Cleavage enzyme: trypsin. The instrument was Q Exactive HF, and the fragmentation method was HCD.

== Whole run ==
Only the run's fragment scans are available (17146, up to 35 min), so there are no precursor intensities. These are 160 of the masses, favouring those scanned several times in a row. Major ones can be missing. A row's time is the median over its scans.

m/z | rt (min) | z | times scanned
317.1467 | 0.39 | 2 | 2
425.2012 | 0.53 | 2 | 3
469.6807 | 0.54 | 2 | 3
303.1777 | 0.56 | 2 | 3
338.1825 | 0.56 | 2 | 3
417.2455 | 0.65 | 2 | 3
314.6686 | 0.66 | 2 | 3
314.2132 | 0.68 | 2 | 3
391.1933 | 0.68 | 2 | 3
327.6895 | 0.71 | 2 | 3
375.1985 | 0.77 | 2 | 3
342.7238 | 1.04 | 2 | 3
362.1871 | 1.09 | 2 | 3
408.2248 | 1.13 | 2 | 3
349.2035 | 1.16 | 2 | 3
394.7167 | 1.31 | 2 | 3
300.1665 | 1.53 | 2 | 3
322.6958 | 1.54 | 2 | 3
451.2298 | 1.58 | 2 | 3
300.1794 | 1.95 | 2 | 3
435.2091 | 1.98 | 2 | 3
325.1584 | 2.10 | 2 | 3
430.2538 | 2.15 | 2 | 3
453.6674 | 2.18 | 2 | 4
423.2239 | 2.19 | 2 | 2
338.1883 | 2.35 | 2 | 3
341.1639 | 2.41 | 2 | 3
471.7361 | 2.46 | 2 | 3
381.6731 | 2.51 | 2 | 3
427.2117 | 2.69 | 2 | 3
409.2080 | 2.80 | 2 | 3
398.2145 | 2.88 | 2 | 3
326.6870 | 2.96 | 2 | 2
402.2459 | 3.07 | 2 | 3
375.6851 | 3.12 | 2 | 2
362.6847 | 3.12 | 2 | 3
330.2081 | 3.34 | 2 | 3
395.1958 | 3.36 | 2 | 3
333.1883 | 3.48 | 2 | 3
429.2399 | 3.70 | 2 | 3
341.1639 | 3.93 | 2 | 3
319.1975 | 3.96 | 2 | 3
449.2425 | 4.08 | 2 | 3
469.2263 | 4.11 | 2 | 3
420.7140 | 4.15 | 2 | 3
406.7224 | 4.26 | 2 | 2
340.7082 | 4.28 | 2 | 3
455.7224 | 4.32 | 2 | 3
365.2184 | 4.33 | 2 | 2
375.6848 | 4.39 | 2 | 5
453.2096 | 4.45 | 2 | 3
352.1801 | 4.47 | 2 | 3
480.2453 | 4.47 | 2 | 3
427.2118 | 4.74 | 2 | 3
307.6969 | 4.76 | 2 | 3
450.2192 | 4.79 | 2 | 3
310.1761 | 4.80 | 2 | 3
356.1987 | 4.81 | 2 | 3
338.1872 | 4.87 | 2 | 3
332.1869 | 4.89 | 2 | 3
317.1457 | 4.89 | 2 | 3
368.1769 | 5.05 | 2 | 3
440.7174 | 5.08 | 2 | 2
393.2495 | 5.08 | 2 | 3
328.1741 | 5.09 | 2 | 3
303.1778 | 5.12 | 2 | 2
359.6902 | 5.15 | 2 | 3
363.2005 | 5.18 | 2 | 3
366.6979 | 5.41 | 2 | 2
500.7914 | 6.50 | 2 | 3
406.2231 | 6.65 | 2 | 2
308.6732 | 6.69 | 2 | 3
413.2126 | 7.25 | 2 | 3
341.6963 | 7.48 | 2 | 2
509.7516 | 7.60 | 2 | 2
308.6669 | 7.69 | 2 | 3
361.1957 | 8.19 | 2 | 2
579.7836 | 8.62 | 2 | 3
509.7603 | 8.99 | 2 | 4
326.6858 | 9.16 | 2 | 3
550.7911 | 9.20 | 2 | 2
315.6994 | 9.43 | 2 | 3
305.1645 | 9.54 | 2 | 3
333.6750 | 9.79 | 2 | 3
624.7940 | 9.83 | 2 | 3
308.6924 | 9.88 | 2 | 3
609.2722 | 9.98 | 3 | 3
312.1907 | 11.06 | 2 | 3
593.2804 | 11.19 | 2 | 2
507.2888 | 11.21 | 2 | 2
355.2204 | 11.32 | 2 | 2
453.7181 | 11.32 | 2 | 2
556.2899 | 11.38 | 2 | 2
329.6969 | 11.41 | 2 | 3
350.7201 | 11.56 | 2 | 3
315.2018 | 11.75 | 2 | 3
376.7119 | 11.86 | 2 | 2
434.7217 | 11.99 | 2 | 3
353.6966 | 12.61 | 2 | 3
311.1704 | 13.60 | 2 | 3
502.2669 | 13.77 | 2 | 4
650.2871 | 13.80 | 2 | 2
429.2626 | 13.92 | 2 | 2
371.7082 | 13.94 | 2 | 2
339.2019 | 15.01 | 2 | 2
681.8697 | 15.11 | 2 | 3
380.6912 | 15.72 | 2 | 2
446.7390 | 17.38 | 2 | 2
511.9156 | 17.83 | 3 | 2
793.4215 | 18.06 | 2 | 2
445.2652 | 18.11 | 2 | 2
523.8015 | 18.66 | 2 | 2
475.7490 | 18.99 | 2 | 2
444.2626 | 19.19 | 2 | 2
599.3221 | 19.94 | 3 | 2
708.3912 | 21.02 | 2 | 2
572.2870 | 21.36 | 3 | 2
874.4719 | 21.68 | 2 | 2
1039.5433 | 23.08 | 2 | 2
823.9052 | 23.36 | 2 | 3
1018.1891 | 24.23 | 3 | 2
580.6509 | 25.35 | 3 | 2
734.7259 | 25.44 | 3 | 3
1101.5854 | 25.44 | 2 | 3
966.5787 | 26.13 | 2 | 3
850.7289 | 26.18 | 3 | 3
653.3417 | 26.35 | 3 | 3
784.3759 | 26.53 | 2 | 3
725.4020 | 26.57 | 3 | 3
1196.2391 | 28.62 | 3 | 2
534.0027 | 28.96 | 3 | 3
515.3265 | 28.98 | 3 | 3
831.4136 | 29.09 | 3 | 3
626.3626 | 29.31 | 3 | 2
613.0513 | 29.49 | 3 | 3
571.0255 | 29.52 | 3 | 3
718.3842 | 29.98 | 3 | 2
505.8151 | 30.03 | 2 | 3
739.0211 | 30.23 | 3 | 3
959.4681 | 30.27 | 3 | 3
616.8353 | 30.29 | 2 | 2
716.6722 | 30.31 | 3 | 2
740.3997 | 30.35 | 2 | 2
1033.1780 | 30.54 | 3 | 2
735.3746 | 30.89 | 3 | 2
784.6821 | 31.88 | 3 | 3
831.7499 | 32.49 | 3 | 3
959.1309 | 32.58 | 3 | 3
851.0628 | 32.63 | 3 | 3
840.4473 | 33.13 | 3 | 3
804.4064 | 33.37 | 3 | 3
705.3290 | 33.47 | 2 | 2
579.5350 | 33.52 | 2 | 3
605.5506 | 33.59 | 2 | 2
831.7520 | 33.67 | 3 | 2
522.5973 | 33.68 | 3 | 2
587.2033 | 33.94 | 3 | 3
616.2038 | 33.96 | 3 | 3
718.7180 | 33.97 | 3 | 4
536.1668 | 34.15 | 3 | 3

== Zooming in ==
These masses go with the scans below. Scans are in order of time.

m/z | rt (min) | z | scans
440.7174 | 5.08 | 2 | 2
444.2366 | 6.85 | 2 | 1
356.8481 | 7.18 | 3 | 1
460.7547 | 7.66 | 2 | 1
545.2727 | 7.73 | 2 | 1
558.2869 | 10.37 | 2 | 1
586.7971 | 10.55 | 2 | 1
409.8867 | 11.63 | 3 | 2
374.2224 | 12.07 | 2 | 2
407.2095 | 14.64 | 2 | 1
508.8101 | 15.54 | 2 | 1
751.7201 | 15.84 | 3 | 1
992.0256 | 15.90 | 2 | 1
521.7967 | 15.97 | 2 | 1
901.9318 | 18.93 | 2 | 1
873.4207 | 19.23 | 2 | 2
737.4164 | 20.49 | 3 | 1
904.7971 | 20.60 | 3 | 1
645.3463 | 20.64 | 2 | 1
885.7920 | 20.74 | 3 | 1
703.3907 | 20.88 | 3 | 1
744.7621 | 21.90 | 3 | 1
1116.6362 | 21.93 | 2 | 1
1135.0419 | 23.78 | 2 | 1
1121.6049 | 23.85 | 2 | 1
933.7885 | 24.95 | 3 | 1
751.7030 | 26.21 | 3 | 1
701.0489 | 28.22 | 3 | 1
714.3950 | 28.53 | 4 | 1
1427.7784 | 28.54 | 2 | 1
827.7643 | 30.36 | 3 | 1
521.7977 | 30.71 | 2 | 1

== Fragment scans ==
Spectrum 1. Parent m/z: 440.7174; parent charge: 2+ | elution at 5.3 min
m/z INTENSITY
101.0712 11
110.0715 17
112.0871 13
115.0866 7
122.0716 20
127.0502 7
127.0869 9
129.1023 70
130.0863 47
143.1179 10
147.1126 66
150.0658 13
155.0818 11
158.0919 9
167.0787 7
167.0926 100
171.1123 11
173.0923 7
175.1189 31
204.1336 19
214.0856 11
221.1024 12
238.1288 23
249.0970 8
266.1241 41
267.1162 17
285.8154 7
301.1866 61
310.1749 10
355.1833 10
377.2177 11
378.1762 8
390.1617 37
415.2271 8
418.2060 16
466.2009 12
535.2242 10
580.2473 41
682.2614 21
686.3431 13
Sequence: H[Carbamidomethyl]AAENPGK [moderate, 65%]; else [Carbamidomethyl]-HAAENPGK [very low, 25%]
Ions assigned (top candidate): {"167.0926": "a1", "129.1023": "y1-H2O", "147.1126": "y1", "301.1866": "y3", "130.0863": "y1-NH3", "580.2473": "b5", "266.1241": "b2", "238.1288": "a2", "204.1336": "y2", "110.0715": "immonium H", "686.3431": "y7", "466.2009": "b4", "155.0818": "int. PG", "127.0869": "int. PG-CO", "415.2271": "y4"}

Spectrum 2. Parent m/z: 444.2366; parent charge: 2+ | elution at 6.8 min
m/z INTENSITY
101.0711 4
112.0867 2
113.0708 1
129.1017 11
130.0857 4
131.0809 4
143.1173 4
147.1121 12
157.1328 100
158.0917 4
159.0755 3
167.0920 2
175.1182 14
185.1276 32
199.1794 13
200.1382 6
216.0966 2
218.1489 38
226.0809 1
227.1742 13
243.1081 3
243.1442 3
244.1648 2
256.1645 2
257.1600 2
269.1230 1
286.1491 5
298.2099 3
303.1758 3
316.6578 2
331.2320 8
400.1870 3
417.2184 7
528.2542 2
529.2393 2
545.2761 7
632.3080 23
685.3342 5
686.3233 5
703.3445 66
Sequence: AIASQNQR [very high, 99%]
Ions assigned: {"157.1328": "a2", "703.3445": "y6", "185.1276": "b2", "632.3080": "y5", "175.1182": "y1", "545.2761": "y4", "417.2184": "y3", "685.3342": "y6-H2O", "686.3233": "y6-NH3", "286.1491": "y2-NH3", "101.0711": "immonium Q", "158.0917": "y1-NH3", "131.0809": "int. AS-CO", "159.0755": "int. AS", "243.1081": "int. QN", "303.1758": "y2", "216.0966": "int. SQ", "112.0867": "immonium R-NH3", "256.1645": "b3", "528.2542": "y4-NH3", "316.6578": "y5^2"}

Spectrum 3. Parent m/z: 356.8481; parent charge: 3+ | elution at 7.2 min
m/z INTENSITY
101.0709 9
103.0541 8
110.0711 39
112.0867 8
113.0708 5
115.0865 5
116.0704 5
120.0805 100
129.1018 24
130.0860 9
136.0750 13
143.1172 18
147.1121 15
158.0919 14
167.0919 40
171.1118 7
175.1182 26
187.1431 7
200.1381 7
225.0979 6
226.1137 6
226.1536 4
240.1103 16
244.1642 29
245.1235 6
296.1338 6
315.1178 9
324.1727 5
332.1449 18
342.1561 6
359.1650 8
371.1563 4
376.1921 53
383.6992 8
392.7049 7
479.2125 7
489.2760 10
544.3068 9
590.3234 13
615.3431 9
Sequence: FHH[Carbamidomethyl]TIGGSR [low, 40%]; else FH[Carbamidomethyl]HTIGGSR [very low, 20%]; else [Carbamidomethyl]-FHHTIGGSR [very low, 10%]; else something else [very low, 30%]
Ions assigned (top candidate): {"120.0805": "immonium F", "376.1921": "y4", "110.0711": "immonium H", "175.1182": "y1", "332.1449": "int. HH[Carbamidomethyl]", "143.1172": "int. IG-CO", "240.1103": "b3^2", "158.0919": "y1-NH3", "590.3234": "y6", "489.2760": "y5", "112.0867": "immonium R-NH3", "359.1650": "y4-NH3", "383.6992": "y7-H2O^2", "479.2125": "b3", "392.7049": "y7^2", "171.1118": "int. IG", "245.1235": "y2-NH3", "296.1338": "int. H[Carbamidomethyl]T"}

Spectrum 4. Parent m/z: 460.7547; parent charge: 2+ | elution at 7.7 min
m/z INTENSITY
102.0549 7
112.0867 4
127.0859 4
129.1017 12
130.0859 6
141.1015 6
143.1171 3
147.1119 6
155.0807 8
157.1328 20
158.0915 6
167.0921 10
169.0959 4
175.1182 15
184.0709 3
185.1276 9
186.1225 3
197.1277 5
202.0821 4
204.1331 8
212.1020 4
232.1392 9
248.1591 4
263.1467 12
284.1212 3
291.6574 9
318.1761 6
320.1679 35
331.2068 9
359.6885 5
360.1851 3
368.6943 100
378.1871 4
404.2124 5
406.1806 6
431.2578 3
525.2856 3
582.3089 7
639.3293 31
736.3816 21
Sequence: LAPGGH[Carbamidomethyl]VGR [high, 90%]
Ions assigned: {"368.6943": "y7^2", "320.1679": "y6^2", "639.3293": "y6", "736.3816": "y7", "157.1328": "a2", "175.1182": "y1", "263.1467": "y4^2", "291.6574": "y5^2", "331.2068": "y3", "232.1392": "y2", "185.1276": "b2", "155.0807": "int. PG", "582.3089": "y5", "406.1806": "int. PGGH[Carbamidomethyl]", "158.0915": "y1-NH3", "141.1015": "int. AP-CO", "404.2124": "y8^2", "169.0959": "int. AP", "127.0859": "int. PG-CO", "112.0867": "immonium R-NH3", "212.1020": "int. PGG", "360.1851": "y7-NH3^2", "525.2856": "y4"}

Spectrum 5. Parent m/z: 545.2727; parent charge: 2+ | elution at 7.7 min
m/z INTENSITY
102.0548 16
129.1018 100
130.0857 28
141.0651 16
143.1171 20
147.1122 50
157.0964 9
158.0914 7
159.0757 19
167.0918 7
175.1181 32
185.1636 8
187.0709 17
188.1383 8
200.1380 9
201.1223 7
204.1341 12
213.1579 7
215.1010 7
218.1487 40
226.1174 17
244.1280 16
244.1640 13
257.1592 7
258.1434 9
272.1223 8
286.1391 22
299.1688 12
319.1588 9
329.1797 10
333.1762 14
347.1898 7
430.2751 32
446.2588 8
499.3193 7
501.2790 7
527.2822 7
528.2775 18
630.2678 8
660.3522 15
Sequence: GEDKAEIEAK [very high, 99%]
Ions assigned: {"129.1018": "y1-H2O", "147.1122": "y1", "218.1487": "y2", "130.0857": "y1-NH3", "159.0757": "a2", "187.0709": "b2", "102.0548": "immonium E", "660.3522": "y6", "329.1797": "y3-H2O", "200.1380": "y2-H2O", "630.2678": "b6", "201.1223": "y2-NH3", "347.1898": "y3"}

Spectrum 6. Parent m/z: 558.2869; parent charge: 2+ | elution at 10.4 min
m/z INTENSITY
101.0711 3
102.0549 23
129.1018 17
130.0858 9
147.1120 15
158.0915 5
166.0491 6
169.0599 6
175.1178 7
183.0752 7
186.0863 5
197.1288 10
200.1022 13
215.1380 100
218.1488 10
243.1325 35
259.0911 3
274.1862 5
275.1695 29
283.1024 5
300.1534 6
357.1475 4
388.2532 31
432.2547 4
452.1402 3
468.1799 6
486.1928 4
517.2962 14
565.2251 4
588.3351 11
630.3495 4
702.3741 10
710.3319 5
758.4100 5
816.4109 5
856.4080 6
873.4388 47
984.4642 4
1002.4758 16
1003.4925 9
Sequence: LEGNNAELGAK [very high, 99%]
Ions assigned: {"215.1380": "a2", "873.4388": "y9", "243.1325": "b2", "388.2532": "y4", "275.1695": "y3", "102.0549": "immonium E", "129.1018": "y1-H2O", "1002.4758": "y10", "147.1120": "y1", "517.2962": "y5", "588.3351": "y6", "702.3741": "y7", "218.1488": "y2", "130.0858": "y1-NH3", "856.4080": "y9-NH3", "300.1534": "b3", "816.4109": "y8", "186.0863": "int. NA", "158.0915": "int. NA-CO", "984.4642": "y10-H2O", "357.1475": "int. GNNA"}

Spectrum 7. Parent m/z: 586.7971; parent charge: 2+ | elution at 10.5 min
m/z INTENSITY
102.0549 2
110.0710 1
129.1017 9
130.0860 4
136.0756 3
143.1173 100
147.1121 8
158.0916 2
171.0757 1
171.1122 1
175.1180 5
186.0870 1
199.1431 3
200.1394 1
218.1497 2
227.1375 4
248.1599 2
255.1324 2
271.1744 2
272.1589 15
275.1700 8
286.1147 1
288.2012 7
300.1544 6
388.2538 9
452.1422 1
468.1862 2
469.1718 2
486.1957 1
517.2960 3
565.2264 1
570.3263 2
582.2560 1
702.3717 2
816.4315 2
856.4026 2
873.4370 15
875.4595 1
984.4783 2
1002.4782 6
Against scan 6, the neutral mass is about 57.02 Da heavier. Shared peaks include that scan's y1, y2, y3, y4, y5, y7, y9 and y10. Moved by the same mass: scan 6's b2 to 300.1544.
Sequence: [Carbamidomethyl]-LEGNNAELGAK [high, 85%]; else something else [very low, 15%]
Ions assigned: {"143.1173": "a1", "272.1589": "a2", "873.4370": "y9", "388.2538": "y4", "129.1017": "y1-H2O", "275.1700": "y3", "147.1121": "y1", "300.1544": "b2", "1002.4782": "y10", "130.0860": "y1-NH3", "517.2960": "y5", "102.0549": "immonium E", "702.3717": "y7", "158.0916": "int. NA-CO", "984.4783": "y10-H2O", "218.1497": "y2", "570.3263": "y6-H2O", "286.1147": "int. GNN", "171.1122": "b1", "200.1394": "y2-H2O", "186.0870": "int. NA"}

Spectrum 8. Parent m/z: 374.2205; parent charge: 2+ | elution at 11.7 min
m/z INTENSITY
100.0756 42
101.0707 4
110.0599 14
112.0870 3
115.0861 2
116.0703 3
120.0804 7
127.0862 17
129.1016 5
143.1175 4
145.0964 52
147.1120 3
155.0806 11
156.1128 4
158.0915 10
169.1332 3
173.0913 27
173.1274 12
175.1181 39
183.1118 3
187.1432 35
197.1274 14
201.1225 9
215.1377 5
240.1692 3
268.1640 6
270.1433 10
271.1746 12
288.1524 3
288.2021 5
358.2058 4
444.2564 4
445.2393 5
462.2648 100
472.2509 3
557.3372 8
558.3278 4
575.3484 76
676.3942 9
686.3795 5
Sequence: ATLSSIR [high, 85%]; else something else [very low, 15%]
Ions assigned: {"462.2648": "y4", "575.3484": "y5", "145.0964": "a2", "175.1181": "y1", "187.1432": "int. TL-CO", "173.0913": "b2", "197.1274": "int. TL-H2O", "173.1274": "int. LS-CO", "271.1746": "y2-NH3", "155.0806": "b2-H2O", "158.0915": "y1-NH3", "270.1433": "int. LSS-H2O", "201.1225": "int. LS", "676.3942": "y6", "557.3372": "y5-H2O", "268.1640": "b3-H2O", "215.1377": "int. TL", "288.2021": "y2", "445.2393": "y4-NH3", "358.2058": "y3-NH3", "558.3278": "y5-NH3", "444.2564": "y4-H2O", "288.1524": "int. LSS", "183.1118": "int. LS-H2O", "112.0870": "immonium R-NH3"}

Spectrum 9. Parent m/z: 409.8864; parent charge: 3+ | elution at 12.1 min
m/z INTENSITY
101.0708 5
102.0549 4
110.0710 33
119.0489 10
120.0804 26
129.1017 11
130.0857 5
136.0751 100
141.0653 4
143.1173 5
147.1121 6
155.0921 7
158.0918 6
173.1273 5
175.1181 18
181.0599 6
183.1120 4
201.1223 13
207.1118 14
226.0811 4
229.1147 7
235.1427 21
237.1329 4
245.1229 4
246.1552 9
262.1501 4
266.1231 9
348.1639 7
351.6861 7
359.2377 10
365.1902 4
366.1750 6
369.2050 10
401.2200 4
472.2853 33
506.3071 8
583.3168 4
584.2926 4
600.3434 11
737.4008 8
Sequence: YVEVHQPLSR [very high, 99%]
Ions assigned: {"136.0751": "immonium Y", "472.2853": "y4", "110.0710": "immonium H", "235.1427": "a2", "175.1181": "y1", "201.1223": "int. LS", "600.3434": "y5", "369.2050": "y6^2", "266.1231": "int. HQ", "737.4008": "y6", "348.1639": "int. EVH-H2O", "158.0918": "y1-NH3", "366.1750": "int. EVH", "101.0708": "immonium Q", "173.1273": "int. LS-CO", "102.0549": "immonium E", "262.1501": "y2", "245.1229": "y2-NH3", "583.3168": "y5-NH3", "365.1902": "int. VHQ", "183.1120": "int. LS-H2O", "237.1329": "int. VH"}

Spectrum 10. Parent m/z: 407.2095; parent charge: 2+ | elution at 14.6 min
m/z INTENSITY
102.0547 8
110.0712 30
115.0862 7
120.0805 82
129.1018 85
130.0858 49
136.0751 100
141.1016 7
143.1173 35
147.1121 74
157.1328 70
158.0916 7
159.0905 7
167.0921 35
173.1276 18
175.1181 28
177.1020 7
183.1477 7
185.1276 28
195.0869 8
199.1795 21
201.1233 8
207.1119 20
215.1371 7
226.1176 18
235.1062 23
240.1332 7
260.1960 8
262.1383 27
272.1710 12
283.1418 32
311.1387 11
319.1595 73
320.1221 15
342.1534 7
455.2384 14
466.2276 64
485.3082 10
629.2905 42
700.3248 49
Sequence: IAYFGDK [very high, 99%]
Ions assigned: {"136.0751": "immonium Y", "129.1018": "y1-H2O", "120.0805": "immonium F", "147.1121": "y1", "319.1595": "y3", "157.1328": "a2", "466.2276": "y4", "130.0858": "y1-NH3", "700.3248": "y6", "629.2905": "y5", "283.1418": "int. YF-CO", "185.1276": "b2", "262.1383": "y2", "235.1062": "int. AY", "207.1119": "int. AY-CO", "320.1221": "int. FGD", "311.1387": "int. YF", "342.1534": "y6-NH3^2"}

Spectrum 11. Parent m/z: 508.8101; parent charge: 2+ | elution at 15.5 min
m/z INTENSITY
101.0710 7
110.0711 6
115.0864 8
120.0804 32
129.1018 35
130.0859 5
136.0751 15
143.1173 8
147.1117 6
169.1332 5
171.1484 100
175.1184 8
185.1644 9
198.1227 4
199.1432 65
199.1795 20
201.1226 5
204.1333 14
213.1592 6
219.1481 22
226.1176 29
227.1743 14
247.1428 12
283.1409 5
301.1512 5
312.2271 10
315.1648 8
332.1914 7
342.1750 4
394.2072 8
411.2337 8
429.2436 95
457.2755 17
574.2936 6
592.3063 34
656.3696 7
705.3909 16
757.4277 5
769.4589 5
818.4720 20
Sequence: VVILYPQGK [very high, 99%]
Ions assigned: {"171.1484": "a2", "429.2436": "y4", "199.1432": "b2", "129.1018": "y1-H2O", "592.3063": "y5", "226.1176": "int. PQ", "199.1795": "int. IL-CO", "818.4720": "y7", "705.3909": "y6", "136.0751": "immonium Y", "204.1333": "y2", "227.1743": "int. IL", "312.2271": "b3", "185.1644": "int. VI-CO", "315.1648": "y3-NH3", "411.2337": "y4-H2O", "101.0710": "immonium Q", "332.1914": "y3", "147.1117": "y1", "213.1592": "int. VI", "130.0859": "y1-NH3", "283.1409": "int. PQG", "198.1227": "int. PQ-CO"}

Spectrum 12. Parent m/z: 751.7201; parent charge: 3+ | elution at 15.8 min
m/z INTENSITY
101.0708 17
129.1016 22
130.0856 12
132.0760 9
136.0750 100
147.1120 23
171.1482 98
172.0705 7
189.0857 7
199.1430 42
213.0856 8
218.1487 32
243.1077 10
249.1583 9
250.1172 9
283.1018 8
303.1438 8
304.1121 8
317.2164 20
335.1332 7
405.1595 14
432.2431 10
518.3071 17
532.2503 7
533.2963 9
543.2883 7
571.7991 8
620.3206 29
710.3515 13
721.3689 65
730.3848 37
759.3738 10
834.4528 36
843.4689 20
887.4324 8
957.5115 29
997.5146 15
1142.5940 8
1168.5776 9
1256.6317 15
Sequence: VVYRPDINQGNYLTSTDVAK [very high, 99%]
Ions assigned: {"136.0750": "immonium Y", "171.1482": "a2", "721.3689": "y7", "199.1430": "b2", "730.3848": "b6", "834.4528": "y8", "218.1487": "y2", "957.5115": "b8", "620.3206": "y6", "147.1120": "y1", "129.1016": "y1-H2O", "843.4689": "b7", "317.2164": "y3", "101.0708": "immonium Q", "518.3071": "b4", "997.5146": "y9", "1256.6317": "b11", "405.1595": "int. TSTD", "710.3515": "b12^2", "130.0856": "y1-NH3", "243.1077": "int. NQ", "432.2431": "y4", "1168.5776": "y11", "213.0856": "int. PD", "304.1121": "int. STD", "571.7991": "b10^2", "1142.5940": "b10", "532.2503": "int. YRPD", "335.1332": "int. GNY", "189.0857": "int. TS", "543.2883": "b9^2", "172.0705": "int. GN"}

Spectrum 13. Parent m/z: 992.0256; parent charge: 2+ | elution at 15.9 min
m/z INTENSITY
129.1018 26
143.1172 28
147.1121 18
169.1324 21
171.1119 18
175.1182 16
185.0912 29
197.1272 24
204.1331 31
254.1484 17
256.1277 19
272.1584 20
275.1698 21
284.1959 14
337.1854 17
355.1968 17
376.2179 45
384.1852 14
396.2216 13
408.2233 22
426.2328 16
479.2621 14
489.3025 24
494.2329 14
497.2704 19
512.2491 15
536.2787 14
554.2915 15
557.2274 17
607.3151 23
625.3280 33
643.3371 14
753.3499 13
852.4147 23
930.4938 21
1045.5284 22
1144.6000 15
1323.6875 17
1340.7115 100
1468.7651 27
Sequence: GLTTAAGAPVVDNNNVITAGK [very high, 99%]
Ions assigned: {"1340.7115": "y13", "376.2179": "y4", "625.3280": "b8-H2O", "204.1331": "y2", "143.1172": "a2", "1468.7651": "y15", "129.1018": "y1-H2O", "489.3025": "y5", "197.1272": "int. PV", "1045.5284": "y10", "930.4938": "y9", "169.1324": "int. PV-CO", "275.1698": "y3", "272.1584": "b3", "497.2704": "b6-H2O", "171.1119": "b2", "147.1121": "y1", "254.1484": "b3-H2O", "1323.6875": "y13-NH3", "355.1968": "b4-H2O", "426.2328": "b5-H2O", "554.2915": "b7-H2O", "1144.6000": "y11", "643.3371": "b8"}

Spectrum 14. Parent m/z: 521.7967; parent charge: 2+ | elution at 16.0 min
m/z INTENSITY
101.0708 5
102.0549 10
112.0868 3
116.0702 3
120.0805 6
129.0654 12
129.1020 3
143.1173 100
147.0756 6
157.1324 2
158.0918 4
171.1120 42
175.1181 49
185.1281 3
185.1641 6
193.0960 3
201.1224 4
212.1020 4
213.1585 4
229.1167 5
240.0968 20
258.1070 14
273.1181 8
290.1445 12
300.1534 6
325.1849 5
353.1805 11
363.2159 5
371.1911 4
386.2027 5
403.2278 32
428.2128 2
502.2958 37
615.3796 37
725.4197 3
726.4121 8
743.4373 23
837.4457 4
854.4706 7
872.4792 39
Sequence: AVEQLVLDR [very high, 99%]
Ions assigned: {"143.1173": "a2", "175.1181": "y1", "171.1120": "b2", "872.4792": "y7", "502.2958": "y4", "615.3796": "y5", "403.2278": "y3", "743.4373": "y6", "240.0968": "int. EQ-H2O", "258.1070": "int. EQ", "290.1445": "y2", "353.1805": "int. EQL-H2O", "102.0549": "immonium E", "726.4121": "y6-NH3", "273.1181": "y2-NH3", "854.4706": "y7-H2O", "185.1641": "int. LV-CO", "300.1534": "b3", "101.0708": "immonium Q", "363.2159": "y6-H2O^2", "386.2027": "y3-NH3", "229.1167": "int. VE", "201.1224": "int. VE-CO", "371.1911": "int. EQL", "158.0918": "y1-NH3", "213.1585": "int. LV", "725.4197": "y6-H2O", "112.0868": "immonium R-NH3", "428.2128": "b4"}

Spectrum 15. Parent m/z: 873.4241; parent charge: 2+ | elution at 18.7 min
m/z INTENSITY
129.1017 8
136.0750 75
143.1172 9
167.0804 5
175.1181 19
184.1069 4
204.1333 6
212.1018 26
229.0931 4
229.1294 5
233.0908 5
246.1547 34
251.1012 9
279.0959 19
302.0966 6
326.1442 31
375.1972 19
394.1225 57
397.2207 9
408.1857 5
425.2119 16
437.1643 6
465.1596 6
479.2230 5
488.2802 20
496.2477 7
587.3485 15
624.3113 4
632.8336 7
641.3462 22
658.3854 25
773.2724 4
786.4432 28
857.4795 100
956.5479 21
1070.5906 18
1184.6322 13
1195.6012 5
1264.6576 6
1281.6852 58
Sequence: YDDAPNNVAQAVIEAR [very high, 99%]
Ions assigned: {"857.4795": "y8", "136.0750": "immonium Y", "1281.6852": "y12", "394.1225": "b3", "246.1547": "y2", "326.1442": "int. PNN", "786.4432": "y7", "212.1018": "int. PN", "658.3854": "y6", "641.3462": "y12^2", "956.5479": "y9", "488.2802": "y4", "279.0959": "b2", "175.1181": "y1", "375.1972": "y3", "1070.5906": "y10", "425.2119": "int. PNNV", "587.3485": "y5", "1184.6322": "y11", "251.1012": "a2", "496.2477": "int. PNNVA", "632.8336": "y12-NH3^2", "302.0966": "int. DDA", "465.1596": "b4", "1264.6576": "y12-NH3", "437.1643": "a4", "229.1294": "y2-NH3", "773.2724": "b7-NH3", "184.1069": "int. PN-CO", "624.3113": "int. PNNVAQ", "229.0931": "int. NN"}

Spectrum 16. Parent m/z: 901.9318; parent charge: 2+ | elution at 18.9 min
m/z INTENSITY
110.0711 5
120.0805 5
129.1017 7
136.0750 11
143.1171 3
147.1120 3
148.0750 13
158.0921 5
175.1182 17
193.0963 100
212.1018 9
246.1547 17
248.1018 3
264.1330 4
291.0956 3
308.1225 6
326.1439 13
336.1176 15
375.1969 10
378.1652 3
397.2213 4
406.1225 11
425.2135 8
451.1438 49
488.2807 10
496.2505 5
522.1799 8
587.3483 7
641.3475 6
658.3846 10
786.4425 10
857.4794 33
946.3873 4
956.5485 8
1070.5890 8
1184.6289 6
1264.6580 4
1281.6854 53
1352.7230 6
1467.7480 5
Compared with scan 15, the neutral mass is about 57.02 Da heavier. The peaks in common include that scan's y6, y7, y8, y9, y10, y11, y12 and y12^2. Shifted by that mass: scan 15's b2 to 336.1176, b3 to 451.1438, b4 to 522.1799.
Sequence: [Carbamidomethyl]-YDDAPNNVAQAVIEAR [moderate, 70%]; else something else [very low, 30%]
Ions assigned: {"193.0963": "a1", "1281.6854": "y12", "451.1438": "b3", "857.4794": "y8", "175.1182": "y1", "246.1547": "y2", "336.1176": "b2", "326.1439": "int. PNN", "136.0750": "immonium Y", "786.4425": "y7", "488.2807": "y4", "375.1969": "y3", "658.3846": "y6", "212.1018": "int. PN", "1070.5890": "y10", "425.2135": "int. PNNV", "956.5485": "y9", "522.1799": "b4", "587.3483": "y5", "308.1225": "a2", "1352.7230": "y13", "641.3475": "y12^2", "1184.6289": "y11", "1467.7480": "y14", "496.2505": "int. PNNVA", "158.0921": "y1-NH3", "1264.6580": "y12-NH3", "946.3873": "b8"}

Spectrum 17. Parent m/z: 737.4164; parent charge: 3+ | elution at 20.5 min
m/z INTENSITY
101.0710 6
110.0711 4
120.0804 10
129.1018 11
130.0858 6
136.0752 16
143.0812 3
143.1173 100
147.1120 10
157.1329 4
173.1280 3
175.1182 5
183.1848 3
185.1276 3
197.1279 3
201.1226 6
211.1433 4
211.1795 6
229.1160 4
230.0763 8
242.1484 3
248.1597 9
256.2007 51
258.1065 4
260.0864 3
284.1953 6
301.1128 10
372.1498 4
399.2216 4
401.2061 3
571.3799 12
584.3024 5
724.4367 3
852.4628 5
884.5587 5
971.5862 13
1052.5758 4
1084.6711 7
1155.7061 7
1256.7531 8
Sequence: [Carbamidomethyl]-LLDNAAADLTAISGQKPLITK [moderate, 75%]; else something else [very low, 25%]
Ions assigned: {"143.1173": "a1", "256.2007": "a2", "971.5862": "y9", "571.3799": "y5", "129.1018": "y1-H2O", "147.1120": "y1", "301.1128": "int. DNA", "248.1597": "y2", "230.0763": "int. DN", "1256.7531": "y12", "1155.7061": "y11", "1084.6711": "y10", "101.0710": "immonium Q", "130.0858": "y1-NH3", "284.1953": "b2", "201.1226": "int. IS", "584.3024": "b5", "884.5587": "y8", "229.1160": "int. LD", "372.1498": "int. DNAA", "399.2216": "b3", "258.1065": "int. AAD", "157.1329": "int. AI-CO", "211.1433": "int. PL", "173.1280": "int. IS-CO", "143.0812": "int. AA", "185.1276": "int. AI"}

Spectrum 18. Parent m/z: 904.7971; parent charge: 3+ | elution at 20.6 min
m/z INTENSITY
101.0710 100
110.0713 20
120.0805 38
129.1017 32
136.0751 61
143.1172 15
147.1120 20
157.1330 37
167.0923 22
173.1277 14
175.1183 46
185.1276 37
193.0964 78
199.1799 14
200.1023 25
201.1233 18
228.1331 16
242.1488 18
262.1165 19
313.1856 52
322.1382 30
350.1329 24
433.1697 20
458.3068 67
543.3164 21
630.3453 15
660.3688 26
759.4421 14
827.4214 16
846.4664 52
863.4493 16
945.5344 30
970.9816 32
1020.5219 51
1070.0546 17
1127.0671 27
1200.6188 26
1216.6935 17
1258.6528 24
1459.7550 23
Sequence: IAQFNVVSEAH[Carbamidomethyl]NEGTIVSVSDGIIR [high, 85%]; else something else [very low, 15%]
Ions assigned: {"101.0710": "immonium Q", "458.3068": "y4", "313.1856": "b3", "846.4664": "y8", "1020.5219": "y19^2", "175.1183": "y1", "120.0805": "immonium F", "157.1330": "a2", "185.1276": "b2", "970.9816": "y18^2", "945.5344": "y9", "1127.0671": "y21^2", "1200.6188": "y22^2", "660.3688": "y6", "200.1023": "int. AQ", "1459.7550": "y14", "110.0713": "immonium H", "262.1165": "int. FN", "1070.0546": "y20^2", "1216.6935": "y12", "827.4214": "y15^2", "759.4421": "y7"}

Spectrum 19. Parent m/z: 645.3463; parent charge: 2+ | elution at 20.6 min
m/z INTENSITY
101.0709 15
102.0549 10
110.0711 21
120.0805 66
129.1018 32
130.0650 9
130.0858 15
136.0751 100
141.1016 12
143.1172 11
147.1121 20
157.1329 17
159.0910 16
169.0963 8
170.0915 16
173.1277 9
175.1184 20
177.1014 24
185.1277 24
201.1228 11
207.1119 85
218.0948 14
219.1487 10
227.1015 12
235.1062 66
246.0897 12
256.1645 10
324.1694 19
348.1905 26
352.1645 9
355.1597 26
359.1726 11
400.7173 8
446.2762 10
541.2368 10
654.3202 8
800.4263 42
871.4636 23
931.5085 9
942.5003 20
Sequence: AYLAAPEQWLK [very high, 99%]
Ions assigned: {"136.0751": "immonium Y", "207.1119": "a2", "235.1062": "b2", "800.4263": "y6", "129.1018": "y1-H2O", "348.1905": "b3", "355.1597": "int. PEQ", "185.1277": "int. LA", "871.4636": "y7", "942.5003": "y8", "147.1121": "y1", "157.1329": "int. LA-CO", "159.0910": "immonium W", "101.0709": "immonium Q", "130.0858": "y1-NH3", "141.1016": "int. AP-CO", "227.1015": "int. PE", "446.2762": "y3", "102.0549": "immonium E", "541.2368": "int. PEQW", "256.1645": "int. LAA", "169.0963": "int. AP", "654.3202": "int. PEQWL", "400.7173": "y6^2"}

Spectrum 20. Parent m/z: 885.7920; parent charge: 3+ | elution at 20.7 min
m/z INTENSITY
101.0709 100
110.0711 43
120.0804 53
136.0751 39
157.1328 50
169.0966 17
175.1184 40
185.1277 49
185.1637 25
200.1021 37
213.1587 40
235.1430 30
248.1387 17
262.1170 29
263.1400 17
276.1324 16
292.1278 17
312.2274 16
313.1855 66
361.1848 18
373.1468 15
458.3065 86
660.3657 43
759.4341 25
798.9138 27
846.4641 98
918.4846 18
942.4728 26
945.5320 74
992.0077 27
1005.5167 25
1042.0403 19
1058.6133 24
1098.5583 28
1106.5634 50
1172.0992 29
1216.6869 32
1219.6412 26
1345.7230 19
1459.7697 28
Relative to scan 18, the neutral mass is about 57.02 Da lighter. Shared peaks include scan 18's y1, y4, y6, y7, y8, y9, y12 and y14. Moved by the same mass, divided by the ion's charge: scan 18's y15^2 to 798.9138, y18^2 to 942.4728, y19^2 to 992.0077, y21^2 to 1098.5583, y22^2 to 1172.0992.
Sequence: IAQFNVVSEAHNEGTIVSVSDGIIR [very high, 99%]
Ions assigned: {"101.0709": "immonium Q", "846.4641": "y8", "458.3065": "y4", "945.5320": "y9", "313.1855": "b3", "120.0804": "immonium F", "157.1328": "a2", "185.1277": "b2", "660.3657": "y6", "110.0711": "immonium H", "213.1587": "int. IV", "175.1184": "y1", "200.1021": "int. AQ", "1216.6869": "y12", "1172.0992": "y22^2", "262.1170": "int. FN", "1459.7697": "y14", "1098.5583": "y21^2", "992.0077": "y19^2", "798.9138": "y15^2", "942.4728": "y18^2", "185.1637": "int. IV-CO", "759.4341": "y7", "1058.6133": "y10", "1345.7230": "y13", "361.1848": "int. FNV", "248.1387": "int. QF-CO", "276.1324": "int. QF"}

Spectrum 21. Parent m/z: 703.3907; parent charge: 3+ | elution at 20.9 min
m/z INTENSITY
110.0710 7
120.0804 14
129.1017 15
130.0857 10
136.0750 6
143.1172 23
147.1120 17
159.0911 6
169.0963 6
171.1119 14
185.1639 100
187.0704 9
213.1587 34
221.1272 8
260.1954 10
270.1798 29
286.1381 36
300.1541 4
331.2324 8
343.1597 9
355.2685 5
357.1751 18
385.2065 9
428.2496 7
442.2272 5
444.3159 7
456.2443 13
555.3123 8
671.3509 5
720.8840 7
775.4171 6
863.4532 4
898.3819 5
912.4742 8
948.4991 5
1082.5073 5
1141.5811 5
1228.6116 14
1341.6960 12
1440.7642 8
Sequence: IVGIDAVVLSTQHSEDIALK [very high, 99%]
Ions assigned: {"185.1639": "a2", "286.1381": "int. GID", "213.1587": "b2", "270.1798": "b3", "143.1172": "int. GI-CO", "357.1751": "int. GIDA", "147.1120": "y1", "129.1017": "y1-H2O", "1228.6116": "y11", "171.1119": "int. GI", "1341.6960": "y12", "260.1954": "y2", "130.0857": "y1-NH3", "385.2065": "int. VGID", "187.0704": "int. DA", "331.2324": "y3", "912.4742": "y8", "1440.7642": "y13", "444.3159": "y4", "110.0710": "immonium H", "720.8840": "y13^2", "775.4171": "y7", "1141.5811": "y10", "671.3509": "y12^2", "948.4991": "y18^2", "863.4532": "y16^2", "300.1541": "int. IDA"}

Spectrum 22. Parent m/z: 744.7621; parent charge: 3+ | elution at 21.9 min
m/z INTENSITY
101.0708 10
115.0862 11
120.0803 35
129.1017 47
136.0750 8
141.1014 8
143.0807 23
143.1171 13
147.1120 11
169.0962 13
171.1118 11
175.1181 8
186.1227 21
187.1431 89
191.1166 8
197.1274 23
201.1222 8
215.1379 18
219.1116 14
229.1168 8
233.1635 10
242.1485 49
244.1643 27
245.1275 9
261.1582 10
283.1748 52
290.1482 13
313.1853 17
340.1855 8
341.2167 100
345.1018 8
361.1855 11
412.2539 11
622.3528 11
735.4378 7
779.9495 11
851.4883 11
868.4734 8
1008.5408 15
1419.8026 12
Sequence: AAVAFAPGKPLEIVEIDVAPPK [high, 90%]
Ions assigned: {"341.2167": "y3", "283.1748": "int. PGK", "242.1485": "b3", "129.1017": "y1-H2O", "120.0803": "immonium F", "244.1643": "y2", "143.0807": "b2", "186.1227": "int. GK", "313.1853": "b4", "219.1116": "int. AF", "290.1482": "int. AFA", "169.0962": "int. AP", "1419.8026": "y13", "171.1118": "y3^2", "147.1120": "y1", "622.3528": "int. PGKPLE", "115.0862": "a2", "851.4883": "y16^2", "412.2539": "y4", "229.1168": "int. VE", "868.4734": "y8", "191.1166": "int. AF-CO", "201.1222": "int. VE-CO", "141.1014": "int. AP-CO", "340.1855": "int. PLE"}

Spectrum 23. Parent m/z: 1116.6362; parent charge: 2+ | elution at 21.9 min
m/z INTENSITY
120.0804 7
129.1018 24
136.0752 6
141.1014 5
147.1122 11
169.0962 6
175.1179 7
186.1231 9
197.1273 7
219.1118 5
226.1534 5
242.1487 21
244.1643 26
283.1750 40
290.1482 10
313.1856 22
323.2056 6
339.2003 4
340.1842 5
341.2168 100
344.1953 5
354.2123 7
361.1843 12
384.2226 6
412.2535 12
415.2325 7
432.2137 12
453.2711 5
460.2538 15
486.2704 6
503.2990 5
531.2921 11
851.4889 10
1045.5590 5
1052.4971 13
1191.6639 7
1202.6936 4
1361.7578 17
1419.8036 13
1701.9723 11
Same neutral mass as scan 22, in a different charge state and at about the same time. Recurring here: that scan's b3, b4, y1, y2, y3, y4, y13 and y16^2.
Sequence: AAVAFAPGKPLEIVEIDVAPPK [high, 90%]
Ions assigned: {"341.2168": "y3", "283.1750": "int. PGK", "244.1643": "y2", "129.1018": "y1-H2O", "313.1856": "b4", "242.1487": "b3", "460.2538": "b5", "1419.8036": "y13", "412.2535": "y4", "1701.9723": "y16", "147.1122": "y1", "531.2921": "b6", "851.4889": "y16^2", "290.1482": "int. AFA", "186.1231": "int. GK", "120.0804": "immonium F", "354.2123": "int. APGK", "1191.6639": "y11-H2O", "169.0962": "int. AP", "323.2056": "y3-H2O", "340.1842": "int. PLE", "226.1534": "y2-H2O", "141.1014": "int. AP-CO", "219.1118": "int. AF", "453.2711": "int. PLEI", "503.2990": "b11-H2O^2"}

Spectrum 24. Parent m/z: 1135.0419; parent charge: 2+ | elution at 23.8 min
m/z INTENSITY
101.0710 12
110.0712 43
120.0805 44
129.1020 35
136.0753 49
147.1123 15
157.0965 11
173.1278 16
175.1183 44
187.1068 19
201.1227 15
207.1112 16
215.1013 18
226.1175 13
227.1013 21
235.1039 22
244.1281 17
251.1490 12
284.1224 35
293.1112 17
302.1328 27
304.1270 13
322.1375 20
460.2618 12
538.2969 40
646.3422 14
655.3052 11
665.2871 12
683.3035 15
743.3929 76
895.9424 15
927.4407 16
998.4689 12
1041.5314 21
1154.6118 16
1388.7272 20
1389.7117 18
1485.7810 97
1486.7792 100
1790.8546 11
Sequence: DVSLPEIEQM[Oxidation]LATHNDWVR [high, 90%]
Ions assigned: {"175.1183": "y1", "110.0712": "immonium H", "284.1224": "b3-H2O", "302.1328": "b3", "187.1068": "a2", "215.1013": "b2", "927.4407": "y7", "101.0710": "immonium Q", "460.2618": "y3", "998.4689": "y8"}
Likely interfering peptide: GVSFYEVPPHLFAVADTVYR/2 at m/z 1134.08, with b2 157.0965, b3 244.1281, y4 538.2969, b6 683.3035, y9 1041.5314, y10 1154.6118, y12 1388.7272, y13 1485.7810

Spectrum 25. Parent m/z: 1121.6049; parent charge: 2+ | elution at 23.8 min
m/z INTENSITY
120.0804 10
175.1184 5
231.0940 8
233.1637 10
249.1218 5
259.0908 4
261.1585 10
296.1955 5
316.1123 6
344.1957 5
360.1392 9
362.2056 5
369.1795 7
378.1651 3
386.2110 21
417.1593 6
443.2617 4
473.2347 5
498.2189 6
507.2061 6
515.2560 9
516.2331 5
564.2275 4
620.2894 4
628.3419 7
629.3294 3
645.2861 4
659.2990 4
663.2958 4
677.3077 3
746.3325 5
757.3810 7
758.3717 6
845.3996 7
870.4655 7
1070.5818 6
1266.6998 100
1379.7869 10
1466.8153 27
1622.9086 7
Sequence: IFTEEGVSIPVTVIEIEPNR [high, 90%]
Ions assigned: {"1266.6998": "y11", "1466.8153": "y13", "386.2110": "y3", "120.0804": "immonium F", "233.1637": "a2", "261.1585": "b2", "1379.7869": "y12", "360.1392": "int. TEE", "515.2560": "y4", "1622.9086": "y15", "845.3996": "b8-H2O", "628.3419": "y5", "757.3810": "y6", "870.4655": "y7", "1070.5818": "y9", "316.1123": "int. EEG", "507.2061": "int. FTEE", "758.3717": "b7-H2O", "417.1593": "int. TEEG", "249.1218": "int. FT", "175.1184": "y1", "362.2056": "b3", "473.2347": "b4-H2O", "344.1957": "b3-H2O", "259.0908": "int. EE", "659.2990": "b6-H2O", "620.2894": "b5", "378.1651": "int. FTE", "677.3077": "b6"}

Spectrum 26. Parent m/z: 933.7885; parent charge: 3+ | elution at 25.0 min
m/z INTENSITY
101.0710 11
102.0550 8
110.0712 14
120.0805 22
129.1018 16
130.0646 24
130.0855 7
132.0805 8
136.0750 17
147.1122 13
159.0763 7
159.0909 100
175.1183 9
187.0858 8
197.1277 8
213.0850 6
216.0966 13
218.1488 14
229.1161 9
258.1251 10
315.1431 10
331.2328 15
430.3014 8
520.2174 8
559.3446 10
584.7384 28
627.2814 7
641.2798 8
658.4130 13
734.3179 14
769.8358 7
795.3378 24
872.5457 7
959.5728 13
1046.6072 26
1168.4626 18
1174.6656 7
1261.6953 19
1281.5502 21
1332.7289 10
Sequence: AGWVEHDPM[Oxidation]EIWASQSSTLVEVLAK [very high, 99%]
Ions assigned: {"159.0909": "immonium W", "584.7384": "b10^2", "1046.6072": "y10", "795.3378": "b7", "1281.5502": "b11", "1261.6953": "y12", "1168.4626": "b10", "129.1018": "y1-H2O", "331.2328": "y3", "218.1488": "y2", "110.0712": "immonium H", "734.3179": "b12^2", "959.5728": "y9", "658.4130": "y6", "216.0966": "int. SQ", "147.1122": "y1", "101.0710": "a2", "315.1431": "b3", "258.1251": "int. WA", "559.3446": "y5", "1332.7289": "y13", "229.1161": "int. VE", "641.2798": "b11^2", "520.2174": "b9^2", "102.0550": "immonium E", "430.3014": "y4", "872.5457": "y8", "159.0763": "int. AS", "769.8358": "b13^2", "1174.6656": "y11", "130.0855": "y1-NH3", "213.0850": "int. DP"}

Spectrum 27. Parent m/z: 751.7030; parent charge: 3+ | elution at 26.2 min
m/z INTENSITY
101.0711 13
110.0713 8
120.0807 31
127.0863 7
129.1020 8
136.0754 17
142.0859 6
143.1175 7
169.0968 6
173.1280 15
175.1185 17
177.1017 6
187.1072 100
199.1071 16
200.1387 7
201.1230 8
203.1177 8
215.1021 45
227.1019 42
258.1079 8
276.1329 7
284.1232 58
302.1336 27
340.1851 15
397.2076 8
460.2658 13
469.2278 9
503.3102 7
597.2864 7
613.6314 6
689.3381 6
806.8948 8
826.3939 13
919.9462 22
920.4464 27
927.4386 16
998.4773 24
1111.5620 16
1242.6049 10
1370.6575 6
Compared with scan 24, this peptide measures about 15.98 Da lighter. Recurring here: scan 24's b2, b3, y1, y3, y7 and y8.
Sequence: DVSLPEIEQMLATHNDWVR [very high, 99%]
Ions assigned: {"187.1072": "a2", "284.1232": "b3-H2O", "215.1021": "b2", "227.1019": "int. PE", "920.4464": "y15^2 13C", "302.1336": "b3", "998.4773": "y8", "919.9462": "y15^2", "175.1185": "y1", "199.1071": "int. PE-CO", "927.4386": "y7", "1111.5620": "y9", "173.1280": "int. SL-CO", "340.1851": "int. LPE", "460.2658": "y3", "101.0711": "immonium Q", "826.3939": "y6", "1242.6049": "y10", "469.2278": "int. PEIE", "201.1230": "int. SL", "258.1079": "int. EQ", "806.8948": "y13^2", "110.0713": "immonium H", "397.2076": "b4-H2O", "597.2864": "int. PEIEQ", "1370.6575": "y11", "689.3381": "y5"}

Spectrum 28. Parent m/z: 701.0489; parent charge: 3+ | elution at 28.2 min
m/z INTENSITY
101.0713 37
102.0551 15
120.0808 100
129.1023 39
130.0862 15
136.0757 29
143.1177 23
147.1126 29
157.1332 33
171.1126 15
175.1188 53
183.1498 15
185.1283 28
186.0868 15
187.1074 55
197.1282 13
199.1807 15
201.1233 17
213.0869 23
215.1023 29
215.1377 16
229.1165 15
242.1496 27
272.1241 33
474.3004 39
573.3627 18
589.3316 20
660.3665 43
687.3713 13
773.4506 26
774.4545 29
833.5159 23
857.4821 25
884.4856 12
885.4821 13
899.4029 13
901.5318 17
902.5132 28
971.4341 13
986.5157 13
Sequence: DVGVANAGSQAGLQFIVDLVK [high, 90%]
Ions assigned: {"120.0808": "immonium F", "187.1074": "a2", "129.1023": "y1-H2O", "474.3004": "y4", "101.0713": "immonium Q", "272.1241": "b3", "215.1023": "b2", "147.1126": "y1", "242.1496": "int. AGL", "773.4506": "y15^2", "833.5159": "y7", "573.3627": "y5", "130.0862": "y1-NH3"}

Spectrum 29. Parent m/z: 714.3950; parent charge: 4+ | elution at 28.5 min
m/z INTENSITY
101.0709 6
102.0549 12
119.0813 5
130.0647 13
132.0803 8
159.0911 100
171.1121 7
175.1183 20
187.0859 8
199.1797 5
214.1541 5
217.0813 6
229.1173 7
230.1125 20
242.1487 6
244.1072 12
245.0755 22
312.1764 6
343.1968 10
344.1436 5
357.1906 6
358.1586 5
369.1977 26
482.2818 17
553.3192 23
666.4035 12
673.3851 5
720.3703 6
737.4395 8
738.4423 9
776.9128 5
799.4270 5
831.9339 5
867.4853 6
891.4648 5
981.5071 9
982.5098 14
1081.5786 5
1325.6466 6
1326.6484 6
Sequence: KLADSGLNIIAATSLTDAAQQVVAAVEGK [low, 60%]; else something else [low, 40%]
Ions assigned: {"102.0549": "immonium E", "343.1968": "b7^2", "101.0709": "immonium Q", "673.3851": "y7", "1081.5786": "y11-H2O", "799.4270": "b8"}

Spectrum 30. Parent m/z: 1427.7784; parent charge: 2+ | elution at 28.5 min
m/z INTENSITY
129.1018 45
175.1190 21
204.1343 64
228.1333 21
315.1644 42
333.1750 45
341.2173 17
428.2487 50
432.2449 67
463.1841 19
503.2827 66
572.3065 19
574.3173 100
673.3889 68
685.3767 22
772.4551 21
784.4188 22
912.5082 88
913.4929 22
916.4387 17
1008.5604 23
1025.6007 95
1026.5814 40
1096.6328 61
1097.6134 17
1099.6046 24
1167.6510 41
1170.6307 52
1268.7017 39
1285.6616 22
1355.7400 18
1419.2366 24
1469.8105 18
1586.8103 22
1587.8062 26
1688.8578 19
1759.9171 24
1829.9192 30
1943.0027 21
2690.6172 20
Sequence: KLADSGLNIIAATSLTDAAQQVVAAVEGK [very high, 99%]
Ions assigned: {"574.3173": "y6", "1025.6007": "b10", "912.5082": "b9", "673.3889": "y7", "432.2449": "y4", "503.2827": "y5", "204.1343": "y2", "1096.6328": "b11", "1170.6307": "y12", "428.2487": "b4", "333.1750": "y3", "129.1018": "y1-H2O", "315.1644": "y3-H2O", "1167.6510": "b12", "1268.7017": "b13", "1587.8062": "y16 13C", "1099.6046": "y11", "1008.5604": "b10-NH3", "685.3767": "b7", "1586.8103": "y16", "1285.6616": "y13", "772.4551": "y8", "228.1333": "int. LN", "572.3065": "b6", "1355.7400": "b14", "341.2173": "int. LNI"}

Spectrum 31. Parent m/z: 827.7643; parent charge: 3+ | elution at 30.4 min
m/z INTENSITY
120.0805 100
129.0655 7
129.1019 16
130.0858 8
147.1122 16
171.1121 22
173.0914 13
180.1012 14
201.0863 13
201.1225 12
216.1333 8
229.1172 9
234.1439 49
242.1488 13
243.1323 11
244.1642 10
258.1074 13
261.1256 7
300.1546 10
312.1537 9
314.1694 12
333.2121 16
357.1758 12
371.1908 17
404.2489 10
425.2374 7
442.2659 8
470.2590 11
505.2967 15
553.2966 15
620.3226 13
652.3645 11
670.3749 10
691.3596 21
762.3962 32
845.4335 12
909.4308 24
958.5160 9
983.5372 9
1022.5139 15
Sequence: LGAEVTVLEALDTFLM[Oxidation]AADTAVSK [very high, 99%]
Ions assigned: {"120.0805": "immonium F", "234.1439": "y2", "762.3962": "y8", "909.4308": "y9", "171.1121": "b2", "691.3596": "y7", "371.1908": "b4", "333.2121": "y3", "147.1122": "y1", "129.1019": "y1-H2O", "505.2967": "y5", "553.2966": "b6-H2O", "1022.5139": "y10", "242.1488": "b3", "201.0863": "int. AE", "620.3226": "y6", "258.1074": "int. GAE", "173.0914": "int. TA", "845.4335": "y9-CH4SO", "201.1225": "int. VT", "357.1758": "int. GAEV", "314.1694": "int. LEA", "243.1323": "int. LE", "652.3645": "b7-H2O", "470.2590": "b5", "670.3749": "b7", "300.1546": "int. AEV", "404.2489": "y4", "958.5160": "y10-CH4SO", "983.5372": "b10", "229.1172": "int. EV", "216.1333": "y2-H2O", "130.0858": "y1-NH3", "442.2659": "a5", "261.1256": "int. LM[Oxidation]", "129.0655": "int. GA"}

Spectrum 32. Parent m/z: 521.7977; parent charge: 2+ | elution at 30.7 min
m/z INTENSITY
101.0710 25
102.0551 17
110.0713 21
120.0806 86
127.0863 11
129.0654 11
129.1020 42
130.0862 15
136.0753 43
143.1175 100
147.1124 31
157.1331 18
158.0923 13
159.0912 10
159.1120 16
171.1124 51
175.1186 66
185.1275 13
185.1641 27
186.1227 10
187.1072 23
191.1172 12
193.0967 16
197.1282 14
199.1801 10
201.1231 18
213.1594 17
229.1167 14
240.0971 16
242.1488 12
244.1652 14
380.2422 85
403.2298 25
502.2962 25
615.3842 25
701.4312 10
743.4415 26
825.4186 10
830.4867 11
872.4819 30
Same precursor as scan 14, but 15 min later. The peaks in common include that scan's b2, y1, y3, y4, y5, y6 and y7.
Sequence: AVEQLVLDR [very high, 99%]
Ions assigned: {"143.1175": "a2", "175.1186": "y1", "171.1124": "b2", "872.4819": "y7", "743.4415": "y6", "615.3842": "y5", "502.2962": "y4", "403.2298": "y3", "101.0710": "immonium Q", "102.0551": "immonium E", "158.0923": "y1-NH3"}

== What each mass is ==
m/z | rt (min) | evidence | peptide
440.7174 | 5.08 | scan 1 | H[Carbamidomethyl]AAENPGK (site uncertain)
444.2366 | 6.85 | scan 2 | AIASQNQR
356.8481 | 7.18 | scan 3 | FHH[Carbamidomethyl]TIGGSR (only a guess)
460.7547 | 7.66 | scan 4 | LAPGGH[Carbamidomethyl]VGR
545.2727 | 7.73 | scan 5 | GEDKAEIEAK
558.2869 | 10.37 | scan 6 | LEGNNAELGAK
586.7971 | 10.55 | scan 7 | [Carbamidomethyl]-LEGNNAELGAK
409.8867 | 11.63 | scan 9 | YVEVHQPLSR
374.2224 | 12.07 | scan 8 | ATLSSIR
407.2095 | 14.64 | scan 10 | IAYFGDK
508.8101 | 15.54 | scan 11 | VVILYPQGK
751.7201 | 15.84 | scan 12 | VVYRPDINQGNYLTSTDVAK
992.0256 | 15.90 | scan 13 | GLTTAAGAPVVDNNNVITAGK
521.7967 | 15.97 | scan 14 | AVEQLVLDR
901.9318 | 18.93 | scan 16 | [Carbamidomethyl]-YDDAPNNVAQAVIEAR (uncertain)
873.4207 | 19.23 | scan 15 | YDDAPNNVAQAVIEAR
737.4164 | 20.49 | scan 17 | [Carbamidomethyl]-LLDNAAADLTAISGQKPLITK (uncertain)
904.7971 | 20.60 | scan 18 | IAQFNVVSEAH[Carbamidomethyl]NEGTIVSVSDGIIR
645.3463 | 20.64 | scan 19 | AYLAAPEQWLK
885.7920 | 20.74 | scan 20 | IAQFNVVSEAHNEGTIVSVSDGIIR
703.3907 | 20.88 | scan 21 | IVGIDAVVLSTQHSEDIALK
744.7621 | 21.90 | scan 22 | AAVAFAPGKPLEIVEIDVAPPK
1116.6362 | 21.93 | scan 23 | AAVAFAPGKPLEIVEIDVAPPK
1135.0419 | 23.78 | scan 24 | DVSLPEIEQM[Oxidation]LATHNDWVR
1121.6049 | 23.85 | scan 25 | IFTEEGVSIPVTVIEIEPNR
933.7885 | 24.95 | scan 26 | AGWVEHDPM[Oxidation]EIWASQSSTLVEVLAK
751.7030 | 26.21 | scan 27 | DVSLPEIEQMLATHNDWVR
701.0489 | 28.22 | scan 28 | DVGVANAGSQAGLQFIVDLVK
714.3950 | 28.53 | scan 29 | KLADSGLNIIAATSLTDAAQQVVAAVEGK (uncertain)
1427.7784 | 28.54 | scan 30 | KLADSGLNIIAATSLTDAAQQVVAAVEGK
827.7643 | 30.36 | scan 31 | LGAEVTVLEALDTFLM[Oxidation]AADTAVSK
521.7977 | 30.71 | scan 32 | AVEQLVLDR